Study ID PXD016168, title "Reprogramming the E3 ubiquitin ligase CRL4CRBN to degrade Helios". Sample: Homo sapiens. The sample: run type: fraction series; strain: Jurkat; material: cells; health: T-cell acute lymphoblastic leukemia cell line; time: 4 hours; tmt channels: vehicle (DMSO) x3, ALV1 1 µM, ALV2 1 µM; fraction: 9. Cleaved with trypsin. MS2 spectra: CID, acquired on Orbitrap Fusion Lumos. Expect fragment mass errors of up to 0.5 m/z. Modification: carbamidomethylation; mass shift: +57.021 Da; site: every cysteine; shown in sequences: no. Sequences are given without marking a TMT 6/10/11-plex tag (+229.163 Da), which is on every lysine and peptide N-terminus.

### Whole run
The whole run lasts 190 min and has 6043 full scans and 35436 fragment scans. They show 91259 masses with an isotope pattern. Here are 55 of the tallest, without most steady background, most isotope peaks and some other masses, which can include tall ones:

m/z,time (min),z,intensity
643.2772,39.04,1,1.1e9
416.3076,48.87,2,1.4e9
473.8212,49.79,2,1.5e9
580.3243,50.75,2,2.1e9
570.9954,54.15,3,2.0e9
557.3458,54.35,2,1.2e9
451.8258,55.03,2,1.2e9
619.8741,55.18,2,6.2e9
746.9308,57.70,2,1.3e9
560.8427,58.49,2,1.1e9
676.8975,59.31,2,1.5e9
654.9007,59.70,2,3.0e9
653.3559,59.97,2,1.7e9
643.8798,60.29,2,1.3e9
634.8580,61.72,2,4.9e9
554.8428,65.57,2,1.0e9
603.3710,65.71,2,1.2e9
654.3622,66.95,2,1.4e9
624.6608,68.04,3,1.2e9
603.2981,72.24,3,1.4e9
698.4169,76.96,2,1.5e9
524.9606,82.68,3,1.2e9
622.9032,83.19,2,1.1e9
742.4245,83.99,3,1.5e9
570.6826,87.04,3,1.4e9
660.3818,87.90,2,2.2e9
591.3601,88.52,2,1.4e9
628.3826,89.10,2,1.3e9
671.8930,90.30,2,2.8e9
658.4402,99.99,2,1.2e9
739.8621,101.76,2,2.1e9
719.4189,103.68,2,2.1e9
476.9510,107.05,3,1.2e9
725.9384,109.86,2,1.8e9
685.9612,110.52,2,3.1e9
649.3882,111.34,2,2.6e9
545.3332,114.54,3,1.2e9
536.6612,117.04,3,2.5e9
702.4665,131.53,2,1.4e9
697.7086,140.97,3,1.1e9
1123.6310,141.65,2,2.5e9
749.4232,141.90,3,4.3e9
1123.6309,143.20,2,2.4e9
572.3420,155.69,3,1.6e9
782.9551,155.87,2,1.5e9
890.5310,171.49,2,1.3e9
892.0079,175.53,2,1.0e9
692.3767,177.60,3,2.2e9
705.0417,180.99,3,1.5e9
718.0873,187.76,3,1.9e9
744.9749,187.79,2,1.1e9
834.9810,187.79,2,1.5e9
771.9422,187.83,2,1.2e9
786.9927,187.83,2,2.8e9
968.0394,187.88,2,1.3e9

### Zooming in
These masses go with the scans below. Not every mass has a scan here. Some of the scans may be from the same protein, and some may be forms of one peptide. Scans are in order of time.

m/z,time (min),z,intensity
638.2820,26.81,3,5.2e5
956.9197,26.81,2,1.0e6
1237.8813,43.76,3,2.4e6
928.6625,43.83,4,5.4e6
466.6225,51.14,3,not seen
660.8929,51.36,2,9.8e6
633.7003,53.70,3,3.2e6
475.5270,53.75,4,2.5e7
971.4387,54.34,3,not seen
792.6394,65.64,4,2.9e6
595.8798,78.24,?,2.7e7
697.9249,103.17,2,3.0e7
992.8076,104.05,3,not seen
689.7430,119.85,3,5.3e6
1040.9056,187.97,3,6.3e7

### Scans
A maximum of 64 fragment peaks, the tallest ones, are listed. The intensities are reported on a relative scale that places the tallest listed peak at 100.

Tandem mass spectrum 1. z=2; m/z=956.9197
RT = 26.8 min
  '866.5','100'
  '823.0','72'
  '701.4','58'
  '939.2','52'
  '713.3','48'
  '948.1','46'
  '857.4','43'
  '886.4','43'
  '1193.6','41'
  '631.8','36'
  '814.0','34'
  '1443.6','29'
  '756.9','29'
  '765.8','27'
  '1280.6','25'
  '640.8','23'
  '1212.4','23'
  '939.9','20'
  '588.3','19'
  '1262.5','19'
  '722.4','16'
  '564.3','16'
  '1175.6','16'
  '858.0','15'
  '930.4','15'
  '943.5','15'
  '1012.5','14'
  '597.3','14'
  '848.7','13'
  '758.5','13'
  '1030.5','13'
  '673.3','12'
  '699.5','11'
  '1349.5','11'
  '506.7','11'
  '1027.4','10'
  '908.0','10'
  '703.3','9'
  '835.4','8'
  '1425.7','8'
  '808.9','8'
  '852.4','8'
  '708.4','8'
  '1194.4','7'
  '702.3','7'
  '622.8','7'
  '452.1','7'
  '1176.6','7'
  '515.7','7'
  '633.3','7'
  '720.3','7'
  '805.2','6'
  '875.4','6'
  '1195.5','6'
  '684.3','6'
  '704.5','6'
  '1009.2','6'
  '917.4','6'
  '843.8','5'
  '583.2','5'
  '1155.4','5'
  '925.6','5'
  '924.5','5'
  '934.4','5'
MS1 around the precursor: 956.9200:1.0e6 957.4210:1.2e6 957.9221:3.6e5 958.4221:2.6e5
Top hit: GYNHGQGSYSYSNSY - confident, 99%
Source protein: Interleukin enhancer-binding factor 3 (ILF3, Q12906)
What each peak is: b14 2+ at 866.5, b13 2+ at 823.0, b4 at 701.4, p-H2O 2+ at 948.1, b6 at 886.4, b9 at 1193.6, y14 2+ at 814.0, b11 at 1443.6, b12 2+ at 765.8, b10 at 1280.6, b10 2+ at 640.8, y11 at 1212.4, b10-H2O at 1262.5, b11 2+ at 722.4, b3 at 564.3, b9-H2O at 1175.6, b7 at 943.5, b8-H2O at 1012.5, b9 2+ at 597.3, b5 at 758.5, b8 at 1030.5, a4 at 673.3, y12 at 1349.5, y9 at 1027.4, y6-NH3 at 703.3, b11-H2O at 1425.7, y4-H2O at 452.1, y5 at 633.3, y6 at 720.3, b4-NH3 at 684.3, y10 at 1155.4, b7-H2O at 925.6

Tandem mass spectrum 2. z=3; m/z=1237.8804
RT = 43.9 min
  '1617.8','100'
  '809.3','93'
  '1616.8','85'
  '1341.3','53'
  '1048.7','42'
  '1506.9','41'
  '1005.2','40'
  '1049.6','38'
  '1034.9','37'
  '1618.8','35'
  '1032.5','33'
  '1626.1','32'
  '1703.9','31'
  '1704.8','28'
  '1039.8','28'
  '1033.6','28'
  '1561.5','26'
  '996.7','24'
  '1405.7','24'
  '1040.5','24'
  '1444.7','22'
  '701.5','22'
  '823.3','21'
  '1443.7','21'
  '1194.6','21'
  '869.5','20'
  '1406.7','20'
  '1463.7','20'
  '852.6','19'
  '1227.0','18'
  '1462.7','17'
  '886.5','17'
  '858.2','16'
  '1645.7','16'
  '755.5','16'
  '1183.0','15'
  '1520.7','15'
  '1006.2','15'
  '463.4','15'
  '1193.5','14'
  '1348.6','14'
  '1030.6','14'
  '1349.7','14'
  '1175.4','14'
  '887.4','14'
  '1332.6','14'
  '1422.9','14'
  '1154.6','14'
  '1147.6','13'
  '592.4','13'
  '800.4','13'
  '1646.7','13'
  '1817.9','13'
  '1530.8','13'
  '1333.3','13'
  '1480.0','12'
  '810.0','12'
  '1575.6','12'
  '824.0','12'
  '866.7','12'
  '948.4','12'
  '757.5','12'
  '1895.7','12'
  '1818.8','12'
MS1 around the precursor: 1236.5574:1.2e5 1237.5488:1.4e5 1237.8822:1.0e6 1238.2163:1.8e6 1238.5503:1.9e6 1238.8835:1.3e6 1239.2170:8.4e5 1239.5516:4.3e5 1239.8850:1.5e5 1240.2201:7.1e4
Against scan 1, this peptide measures about 1798.79 Da heavier. Recurring here: that scan's b4, b6, b8, b9, b11 and b14 2+.
Top hit: GYNHGQGSYSYSNSYNSPGGGGGSDYNYESK - confident, 99%
Source protein: Interleukin enhancer-binding factor 3 (ILF3, Q12906)
What each peak is: y14 isotope at 1617.8, y14 at 1616.8, b17 2+ at 1048.7, b16 2+ at 1005.2, y18 2+ at 1034.9, y6 at 1032.5, y15 at 1703.9, y15 isotope at 1704.8, y11 at 1405.7, y12-H2O at 1444.7, b4 at 701.5, b11 at 1443.7, y5 at 869.5, y11 isotope at 1406.7, y15 2+ at 852.6, y12 at 1462.7, b6 at 886.5, y4 at 755.5, b21 2+ at 1183.0, y2 at 463.4, b9 at 1193.5, y10 at 1348.6, b8 at 1030.6, y10 isotope at 1349.7, y7 at 1147.6, y3 at 592.4, y16 at 1817.9, b12 at 1530.8, b14 2+ at 866.7, b15 2+ at 948.4, y16 isotope at 1818.8

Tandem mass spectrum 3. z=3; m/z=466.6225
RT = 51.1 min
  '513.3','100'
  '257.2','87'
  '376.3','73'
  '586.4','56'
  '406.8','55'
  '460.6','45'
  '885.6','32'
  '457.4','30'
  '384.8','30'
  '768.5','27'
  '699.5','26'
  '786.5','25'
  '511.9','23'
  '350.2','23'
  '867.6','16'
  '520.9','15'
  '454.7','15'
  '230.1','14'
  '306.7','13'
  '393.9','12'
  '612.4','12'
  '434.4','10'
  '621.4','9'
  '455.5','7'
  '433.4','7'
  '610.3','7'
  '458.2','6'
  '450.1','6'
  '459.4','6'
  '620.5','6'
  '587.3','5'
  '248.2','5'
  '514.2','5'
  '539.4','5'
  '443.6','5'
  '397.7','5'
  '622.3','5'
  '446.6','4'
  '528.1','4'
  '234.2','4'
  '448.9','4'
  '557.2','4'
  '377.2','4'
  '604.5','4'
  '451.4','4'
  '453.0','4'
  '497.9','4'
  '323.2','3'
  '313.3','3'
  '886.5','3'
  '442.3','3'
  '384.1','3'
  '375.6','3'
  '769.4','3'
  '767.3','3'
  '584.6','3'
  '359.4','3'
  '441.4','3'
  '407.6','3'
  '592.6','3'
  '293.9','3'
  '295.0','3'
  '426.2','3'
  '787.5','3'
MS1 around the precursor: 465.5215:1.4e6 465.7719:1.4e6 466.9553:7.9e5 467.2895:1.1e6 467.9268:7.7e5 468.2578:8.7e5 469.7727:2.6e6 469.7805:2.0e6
Top hit: NIEISVHK - confident, 98%
Source protein: Retinoblastoma-associated protein (RB1, P06400)
What each peak is: y2 at 513.3, y2 2+ at 257.2, y1 at 376.3, b3 at 586.4, y5 2+ at 406.8, p-H2O 3+ at 460.6, b6 at 885.6, b2 at 457.4, b5-H2O 2+ at 384.8, b5-H2O at 768.5, y4 or b4 at 699.5, b5 at 786.5, b7 2+ at 511.9, y4 2+ or b4 2+ at 350.2, b6-H2O at 867.6, y3 2+ at 306.7, b5 2+ at 393.9, y3 at 612.4, b6-H2O 2+ at 434.4, b3 isotope at 587.3, y2 isotope at 514.2, y1 isotope at 377.2, b6 isotope at 886.5, b5-H2O isotope at 769.4, b5 isotope at 787.5

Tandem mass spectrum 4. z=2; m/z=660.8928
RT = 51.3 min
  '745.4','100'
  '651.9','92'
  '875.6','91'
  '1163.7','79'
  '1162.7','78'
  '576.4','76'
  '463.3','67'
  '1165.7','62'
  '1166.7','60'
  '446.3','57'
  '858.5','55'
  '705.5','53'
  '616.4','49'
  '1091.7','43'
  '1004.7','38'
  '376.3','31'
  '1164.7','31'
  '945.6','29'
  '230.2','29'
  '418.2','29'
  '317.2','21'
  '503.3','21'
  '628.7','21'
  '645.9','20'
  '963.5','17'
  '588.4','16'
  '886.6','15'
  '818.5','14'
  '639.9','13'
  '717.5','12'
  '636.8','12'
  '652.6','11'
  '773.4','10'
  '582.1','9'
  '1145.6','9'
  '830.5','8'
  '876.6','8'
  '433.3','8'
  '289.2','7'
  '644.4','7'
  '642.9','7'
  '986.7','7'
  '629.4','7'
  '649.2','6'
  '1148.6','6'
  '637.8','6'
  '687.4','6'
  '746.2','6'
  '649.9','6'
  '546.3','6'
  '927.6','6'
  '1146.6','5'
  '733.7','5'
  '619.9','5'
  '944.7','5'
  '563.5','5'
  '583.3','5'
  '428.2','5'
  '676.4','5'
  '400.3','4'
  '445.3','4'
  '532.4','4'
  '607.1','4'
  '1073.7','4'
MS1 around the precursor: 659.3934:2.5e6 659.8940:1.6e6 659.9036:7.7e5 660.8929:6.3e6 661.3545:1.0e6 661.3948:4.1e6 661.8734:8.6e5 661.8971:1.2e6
Top hit: SEGLEISK - confident, 99%
Source protein: Alpha-1,3-mannosyl-glycoprotein 4-beta-N-acetylglucosaminyltransferase A (MGAT4A, Q9UM21)
What each peak is: b5 at 745.4, p-H2O 2+ at 651.9, y6 at 875.6, y3 at 576.4, y2 at 463.3, b2 at 446.3, b6 at 858.5, y4 at 705.5, b4 at 616.4, y7 at 1004.7, y1 at 376.3, b7 at 945.6, a2 at 418.2, b1 at 317.2, b3 at 503.3, a4 at 588.4, y5 at 818.5, a5 at 717.5, a6 at 830.5, y6 isotope at 876.6, a1 at 289.2, y7-H2O at 986.7, y4-H2O at 687.4, b5 isotope at 746.2, b7-H2O at 927.6, b2-H2O at 428.2, y2-H2O at 445.3

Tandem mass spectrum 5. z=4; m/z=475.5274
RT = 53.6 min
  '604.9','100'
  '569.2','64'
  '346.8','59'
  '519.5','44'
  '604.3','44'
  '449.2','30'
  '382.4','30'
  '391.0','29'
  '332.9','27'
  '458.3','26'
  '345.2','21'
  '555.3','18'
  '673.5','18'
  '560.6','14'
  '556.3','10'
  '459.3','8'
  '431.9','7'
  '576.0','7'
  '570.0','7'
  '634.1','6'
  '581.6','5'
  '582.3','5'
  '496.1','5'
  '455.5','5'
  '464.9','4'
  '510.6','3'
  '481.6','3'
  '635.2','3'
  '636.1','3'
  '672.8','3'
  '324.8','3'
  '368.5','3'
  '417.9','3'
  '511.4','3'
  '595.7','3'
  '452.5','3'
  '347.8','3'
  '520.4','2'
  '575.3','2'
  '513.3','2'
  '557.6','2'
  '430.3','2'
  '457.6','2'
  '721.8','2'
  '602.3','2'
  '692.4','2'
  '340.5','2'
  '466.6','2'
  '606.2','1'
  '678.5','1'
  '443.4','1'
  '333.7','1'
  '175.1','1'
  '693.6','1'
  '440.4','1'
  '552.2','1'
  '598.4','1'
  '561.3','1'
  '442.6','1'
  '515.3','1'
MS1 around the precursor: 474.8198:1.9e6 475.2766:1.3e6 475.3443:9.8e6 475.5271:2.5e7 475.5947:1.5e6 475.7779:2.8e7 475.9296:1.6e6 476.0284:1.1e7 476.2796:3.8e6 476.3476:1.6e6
Top hit: DLPHAVQETFKR - confident, 99%
Source protein: Retinoblastoma-associated protein (RB1, P06400)
What each peak is: y7 2+ at 569.2, b4 2+ or y6 3+ at 346.8, y6 2+ at 519.5, y8 2+ at 604.3, y9 3+ at 449.2, b5 2+ at 382.4, y4 2+ at 391.0, b2 at 458.3, b1 at 345.2, b3 at 555.3, b8 2+ at 560.6, b2 isotope at 459.3, b6 2+ at 431.9, y5 2+ at 455.5, y9 2+ at 672.8

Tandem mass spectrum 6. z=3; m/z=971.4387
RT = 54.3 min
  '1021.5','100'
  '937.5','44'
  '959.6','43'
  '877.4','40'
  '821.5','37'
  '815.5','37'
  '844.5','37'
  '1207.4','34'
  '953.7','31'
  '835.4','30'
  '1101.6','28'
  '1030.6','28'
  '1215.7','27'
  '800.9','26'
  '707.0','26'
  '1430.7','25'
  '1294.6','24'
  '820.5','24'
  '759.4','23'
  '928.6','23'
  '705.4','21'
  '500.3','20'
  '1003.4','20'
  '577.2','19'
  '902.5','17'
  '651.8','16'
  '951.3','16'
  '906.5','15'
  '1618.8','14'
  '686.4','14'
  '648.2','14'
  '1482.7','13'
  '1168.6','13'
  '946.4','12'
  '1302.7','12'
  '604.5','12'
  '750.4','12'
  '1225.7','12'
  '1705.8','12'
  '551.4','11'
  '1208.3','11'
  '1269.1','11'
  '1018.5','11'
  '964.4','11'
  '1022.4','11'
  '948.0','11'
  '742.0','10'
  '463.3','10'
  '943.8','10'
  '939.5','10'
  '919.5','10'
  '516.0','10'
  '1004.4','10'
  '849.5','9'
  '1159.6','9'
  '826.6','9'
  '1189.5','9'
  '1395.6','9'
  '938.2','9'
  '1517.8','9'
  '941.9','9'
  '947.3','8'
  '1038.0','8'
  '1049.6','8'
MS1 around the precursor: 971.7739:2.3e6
Top hit: GGGVWESGAANSQSTSWGSGN[+0.9840]GANSGGSR - confident, 98%
Source protein: Trinucleotide repeat-containing gene 6A protein (TNRC6A, Q8NDV7)
What each peak is: y12 at 1021.5, b17-H2O 2+ at 937.5, b8 at 959.6, y10 at 877.4, b6 at 815.5, b16-H2O 2+ at 844.5, y13 or y25 2+ at 1207.4, b10 at 1101.6, b9 at 1030.6, b11 at 1215.7, b15-H2O 2+ at 800.9, b13 at 1430.7, y14 at 1294.6, y9 at 820.5, b14 2+ at 759.4, y8 at 705.4, b4 at 500.3, y6 at 577.2, b7 at 902.5, y19 2+ at 906.5, b15 at 1618.8, b5 at 686.4, y7 or y14 2+ at 648.2, y16 at 1482.7, b23 2+ at 1168.6, b17 2+ or y11-H2O at 946.4, b12 at 1302.7, y13 2+ at 604.5, b14-H2O 2+ at 750.4, b24 2+ at 1225.7, b16 at 1705.8, b25 2+ at 1269.1, b19 2+ at 1018.5, y11 at 964.4, y12 isotope at 1022.4, y16 2+ at 742.0, y5 at 463.3, b9 2+ at 516.0, y18 2+ at 849.5, b23-H2O 2+ at 1159.6, y13-H2O at 1189.5, y15 at 1395.6, b14 at 1517.8, y20 2+ at 941.9, b20-H2O 2+ at 1038.0, y23 2+ at 1049.6

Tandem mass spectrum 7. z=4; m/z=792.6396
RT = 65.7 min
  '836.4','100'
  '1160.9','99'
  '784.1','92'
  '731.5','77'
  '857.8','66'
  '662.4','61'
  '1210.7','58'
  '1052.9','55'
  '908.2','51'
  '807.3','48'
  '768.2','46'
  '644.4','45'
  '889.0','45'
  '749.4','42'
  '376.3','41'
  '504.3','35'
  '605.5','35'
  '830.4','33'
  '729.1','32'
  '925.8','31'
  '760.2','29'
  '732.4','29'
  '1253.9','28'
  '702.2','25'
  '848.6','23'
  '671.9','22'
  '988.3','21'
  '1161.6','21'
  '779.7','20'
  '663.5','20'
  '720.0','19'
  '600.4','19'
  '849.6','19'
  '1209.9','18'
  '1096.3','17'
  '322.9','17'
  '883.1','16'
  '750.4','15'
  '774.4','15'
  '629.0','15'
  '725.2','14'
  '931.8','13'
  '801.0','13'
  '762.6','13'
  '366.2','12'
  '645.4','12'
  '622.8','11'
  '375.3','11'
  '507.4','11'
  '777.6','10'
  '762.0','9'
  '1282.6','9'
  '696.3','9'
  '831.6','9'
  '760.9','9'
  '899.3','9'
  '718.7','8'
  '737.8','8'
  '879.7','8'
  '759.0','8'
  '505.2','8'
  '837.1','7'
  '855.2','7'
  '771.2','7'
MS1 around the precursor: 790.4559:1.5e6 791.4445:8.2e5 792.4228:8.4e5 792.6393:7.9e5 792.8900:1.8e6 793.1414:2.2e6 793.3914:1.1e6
Top hit: VSGGSTHGTWGSLQETCESEVSGTQK - confident, 99%
Source protein: Trinucleotide repeat-containing gene 6A protein (TNRC6A, Q8NDV7)
What each peak is: b20 2+ at 1160.9, b14-H2O 2+ at 784.1, b15 2+ at 857.8, y4 at 662.4, b18 2+ at 1052.9, b16 2+ at 908.2, y4-H2O at 644.4, y5 at 749.4, y1 at 376.3, y2 at 504.3, y3 at 605.5, b13 2+ at 729.1, b22 2+ at 1253.9, y6 or b15-H2O 2+ at 848.6, b17 2+ at 988.3, y4 isotope at 663.5, b13-H2O 2+ at 720.0, b10 2+ or b5-NH3 at 600.4, b21 2+ at 1209.9, b19 2+ at 1096.3, y5 isotope at 750.4, b11 2+ at 629.0, y5 2+ at 375.3, b9 2+ at 507.4, y2 isotope at 505.2

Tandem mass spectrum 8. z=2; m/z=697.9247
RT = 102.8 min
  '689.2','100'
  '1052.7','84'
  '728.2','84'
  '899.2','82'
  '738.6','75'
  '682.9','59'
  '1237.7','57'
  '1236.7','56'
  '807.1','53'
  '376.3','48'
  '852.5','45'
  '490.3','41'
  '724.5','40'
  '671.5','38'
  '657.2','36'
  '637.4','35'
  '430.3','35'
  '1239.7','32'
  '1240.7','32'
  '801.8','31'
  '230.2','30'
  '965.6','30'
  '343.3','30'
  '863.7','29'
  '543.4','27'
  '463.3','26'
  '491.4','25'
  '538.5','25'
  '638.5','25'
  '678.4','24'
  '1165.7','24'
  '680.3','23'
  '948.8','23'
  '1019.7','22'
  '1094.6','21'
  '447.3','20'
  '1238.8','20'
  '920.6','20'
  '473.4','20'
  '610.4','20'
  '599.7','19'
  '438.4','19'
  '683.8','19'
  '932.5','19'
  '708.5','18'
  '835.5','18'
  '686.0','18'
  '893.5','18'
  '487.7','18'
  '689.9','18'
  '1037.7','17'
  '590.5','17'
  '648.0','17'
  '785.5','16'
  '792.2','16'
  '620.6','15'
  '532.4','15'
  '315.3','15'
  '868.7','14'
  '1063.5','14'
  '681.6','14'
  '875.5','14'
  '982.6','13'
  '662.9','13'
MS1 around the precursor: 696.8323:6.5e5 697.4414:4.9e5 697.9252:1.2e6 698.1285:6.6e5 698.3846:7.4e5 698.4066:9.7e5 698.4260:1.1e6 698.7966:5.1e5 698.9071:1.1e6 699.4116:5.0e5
Top hit: LSIQNFSK - confident, 99%
Source protein: Retinoblastoma-associated protein (RB1, P06400)
What each peak is: p-H2O 2+ at 689.2, y7 at 1052.7, y1 at 376.3, y5 at 852.5, y4 at 724.5, b4 at 671.5, b2 at 430.3, y6 at 965.6, b1 at 343.3, b3 at 543.4, y2 at 463.3, b7 at 1019.7, y3 at 610.4, b6 at 932.5, y5-NH3 at 835.5, b5 at 785.5, a1 at 315.3

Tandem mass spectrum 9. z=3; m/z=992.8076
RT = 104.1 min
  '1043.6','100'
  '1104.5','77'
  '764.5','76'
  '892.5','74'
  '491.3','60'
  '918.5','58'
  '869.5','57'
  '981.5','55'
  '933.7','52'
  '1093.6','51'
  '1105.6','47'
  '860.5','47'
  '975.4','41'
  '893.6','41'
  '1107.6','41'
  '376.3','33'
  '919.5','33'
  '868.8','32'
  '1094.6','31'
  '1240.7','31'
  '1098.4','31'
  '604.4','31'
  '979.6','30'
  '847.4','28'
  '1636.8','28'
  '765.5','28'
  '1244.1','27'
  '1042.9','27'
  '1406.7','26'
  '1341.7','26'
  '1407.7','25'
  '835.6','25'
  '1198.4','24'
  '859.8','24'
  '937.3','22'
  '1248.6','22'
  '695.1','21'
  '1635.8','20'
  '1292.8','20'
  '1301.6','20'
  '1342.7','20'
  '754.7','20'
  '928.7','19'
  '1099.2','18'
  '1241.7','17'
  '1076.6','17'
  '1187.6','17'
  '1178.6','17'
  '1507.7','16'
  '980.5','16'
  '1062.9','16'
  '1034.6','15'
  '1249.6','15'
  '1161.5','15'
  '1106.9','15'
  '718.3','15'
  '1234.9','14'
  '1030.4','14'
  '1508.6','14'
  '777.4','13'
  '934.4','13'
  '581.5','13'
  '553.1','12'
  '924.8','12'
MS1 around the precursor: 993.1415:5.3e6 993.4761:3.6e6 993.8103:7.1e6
Top hit: TDNGTEAWGSSATQTFNSGACIDK - confident, 99%
Source protein: Trinucleotide repeat-containing gene 6A protein (TNRC6A, Q8NDV7)
What each peak is: b8 at 1104.5, y4 at 764.5, y6 at 892.5, y2 at 491.3, b7 at 918.5, b16-H2O 2+ at 933.7, y8 at 1093.6, b8 isotope at 1105.6, y6 isotope at 893.6, y1 at 376.3, b7 isotope at 919.5, b15 2+ at 868.8, y8 isotope at 1094.6, y9 at 1240.7, y3 at 604.4, y7 at 979.6, b6 at 847.4, y4 isotope at 765.5, b18 2+ at 1042.9, b12 at 1406.7, y10 at 1341.7, b12 isotope at 1407.7, y5 at 835.6, y16 2+ at 937.3, b10 at 1248.6, b12-H2O 2+ at 695.1, b14 at 1635.8, y10 isotope at 1342.7, b13 2+ at 754.7, y9 isotope at 1241.7, y8-NH3 or a8 at 1076.6, b13 at 1507.7, y7 isotope at 980.5, b10 isotope at 1249.6, b9 at 1161.5, b5 at 718.3, y17 2+ at 1030.4, b13 isotope at 1508.6, b9 2+ at 581.5

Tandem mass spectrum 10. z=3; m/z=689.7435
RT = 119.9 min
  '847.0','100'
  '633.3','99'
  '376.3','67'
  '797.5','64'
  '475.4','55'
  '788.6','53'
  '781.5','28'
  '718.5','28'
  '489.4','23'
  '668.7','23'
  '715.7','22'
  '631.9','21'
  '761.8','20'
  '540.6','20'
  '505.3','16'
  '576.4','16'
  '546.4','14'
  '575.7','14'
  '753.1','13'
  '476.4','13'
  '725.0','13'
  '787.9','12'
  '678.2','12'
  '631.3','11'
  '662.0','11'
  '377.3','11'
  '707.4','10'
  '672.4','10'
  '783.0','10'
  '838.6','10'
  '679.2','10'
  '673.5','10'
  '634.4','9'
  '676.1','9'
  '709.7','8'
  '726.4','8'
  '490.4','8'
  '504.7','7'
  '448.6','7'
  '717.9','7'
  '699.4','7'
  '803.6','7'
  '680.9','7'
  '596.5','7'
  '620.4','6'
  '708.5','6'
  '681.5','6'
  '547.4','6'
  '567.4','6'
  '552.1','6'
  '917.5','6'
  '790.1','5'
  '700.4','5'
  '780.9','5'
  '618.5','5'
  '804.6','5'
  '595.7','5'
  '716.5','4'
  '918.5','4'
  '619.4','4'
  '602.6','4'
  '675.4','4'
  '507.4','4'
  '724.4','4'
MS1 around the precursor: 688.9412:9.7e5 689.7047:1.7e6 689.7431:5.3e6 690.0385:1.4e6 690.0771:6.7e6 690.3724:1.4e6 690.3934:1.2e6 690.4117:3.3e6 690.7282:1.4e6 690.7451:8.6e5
Top hit: GQHFPVIAANLGSAVK - confident, 99%
Source protein: Trinucleotide repeat-containing gene 6A protein (TNRC6A, Q8NDV7)
What each peak is: y4 or b10 2+ at 633.3, y1 at 376.3, y2 at 475.4, b13 2+ at 761.8, b8 2+ at 540.6, y3 at 546.4, y2 isotope at 476.4, y1 isotope at 377.3, y5-H2O at 672.4, b12 2+ at 717.9, b4 at 699.4, y6 at 803.6, y3 isotope at 547.4, y7 at 917.5, y6 isotope at 804.6

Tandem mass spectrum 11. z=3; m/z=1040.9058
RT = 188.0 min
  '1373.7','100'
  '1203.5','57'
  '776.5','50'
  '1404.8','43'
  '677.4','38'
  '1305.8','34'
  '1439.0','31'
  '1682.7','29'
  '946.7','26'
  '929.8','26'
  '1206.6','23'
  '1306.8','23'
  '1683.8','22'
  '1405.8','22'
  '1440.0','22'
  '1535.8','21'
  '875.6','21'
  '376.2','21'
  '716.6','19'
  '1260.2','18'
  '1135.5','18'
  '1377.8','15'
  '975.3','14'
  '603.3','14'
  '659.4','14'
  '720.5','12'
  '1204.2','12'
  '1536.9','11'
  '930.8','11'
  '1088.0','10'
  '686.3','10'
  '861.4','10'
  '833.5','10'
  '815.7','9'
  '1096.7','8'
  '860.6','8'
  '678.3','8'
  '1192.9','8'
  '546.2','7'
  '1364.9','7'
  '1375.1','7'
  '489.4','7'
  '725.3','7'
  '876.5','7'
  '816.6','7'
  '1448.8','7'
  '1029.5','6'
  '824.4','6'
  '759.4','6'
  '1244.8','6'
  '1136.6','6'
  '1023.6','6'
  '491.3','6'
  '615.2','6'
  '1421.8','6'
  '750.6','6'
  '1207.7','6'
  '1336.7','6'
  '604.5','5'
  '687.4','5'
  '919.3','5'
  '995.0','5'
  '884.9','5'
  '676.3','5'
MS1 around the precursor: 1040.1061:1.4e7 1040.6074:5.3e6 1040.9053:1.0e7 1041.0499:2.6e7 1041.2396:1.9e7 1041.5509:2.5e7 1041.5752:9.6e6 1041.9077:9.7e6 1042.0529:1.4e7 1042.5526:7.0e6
Top hit: STSQNLDSGTDLSFPWILNVLNLK - confident, 99%
Source protein: Retinoblastoma-associated protein (RB1, P06400)
What each peak is: b23 2+ at 1373.7, b20 2+ at 1203.5, y10 at 1439.0, b14 at 1682.7, y6 at 929.8, b14 isotope at 1683.8, y10 isotope at 1440.0, b13 at 1535.8, y1 at 376.2, y4 at 716.6, b7 at 975.3, y3 at 603.3, b13 isotope at 1536.9, y6 isotope at 930.8, y5 at 815.7, b18 2+ at 1096.7, b6 at 860.6, y2 at 489.4, b12 at 1448.8, b13-H2O 2+ at 759.4, y20 2+ at 1244.8, b4-H2O at 615.2, y10-NH3 at 1421.8, y3 isotope at 604.5

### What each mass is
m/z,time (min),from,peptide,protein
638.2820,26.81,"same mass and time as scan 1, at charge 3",GYNHGQGSYSYSNSY,ILF3
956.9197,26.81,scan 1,GYNHGQGSYSYSNSY,ILF3
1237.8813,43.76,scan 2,GYNHGQGSYSYSNSYNSPGGGGGSDYNYESK,ILF3
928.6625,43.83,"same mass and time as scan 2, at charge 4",GYNHGQGSYSYSNSYNSPGGGGGSDYNYESK,ILF3
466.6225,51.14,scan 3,NIEISVHK,RB1
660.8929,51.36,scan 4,SEGLEISK,MGAT4A
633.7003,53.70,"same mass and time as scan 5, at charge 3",DLPHAVQETFKR,RB1
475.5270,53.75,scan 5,DLPHAVQETFKR,RB1
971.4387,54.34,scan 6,GGGVWESGAANSQSTSWGSGN[+0.9840]GANSGGSR,TNRC6A
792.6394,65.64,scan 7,VSGGSTHGTWGSLQETCESEVSGTQK,TNRC6A
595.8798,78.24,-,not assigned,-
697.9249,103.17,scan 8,LSIQNFSK,RB1
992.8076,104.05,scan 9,TDNGTEAWGSSATQTFNSGACIDK,TNRC6A
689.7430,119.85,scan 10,GQHFPVIAANLGSAVK,TNRC6A
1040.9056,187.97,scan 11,STSQNLDSGTDLSFPWILNVLNLK,RB1

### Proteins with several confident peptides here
- Scans 1 and 2: 2 peptides of Interleukin enhancer-binding factor 3 (ILF3, Q12906). These scans cover residues 776-806 of its 894 residues.
- Scans 3, 5, 8 and 11: 4 peptides of Retinoblastoma-associated protein (RB1, P06400). These scans cover residues 123-130, 468-475, 501-524 and 730-741 of its 928 residues.
- Scans 6, 7, 9 and 10: 4 peptides of Trinucleotide repeat-containing gene 6A protein (TNRC6A, Q8NDV7). These scans cover residues 152-167, 411-436, 570-598 and 746-769 of its 1962 residues.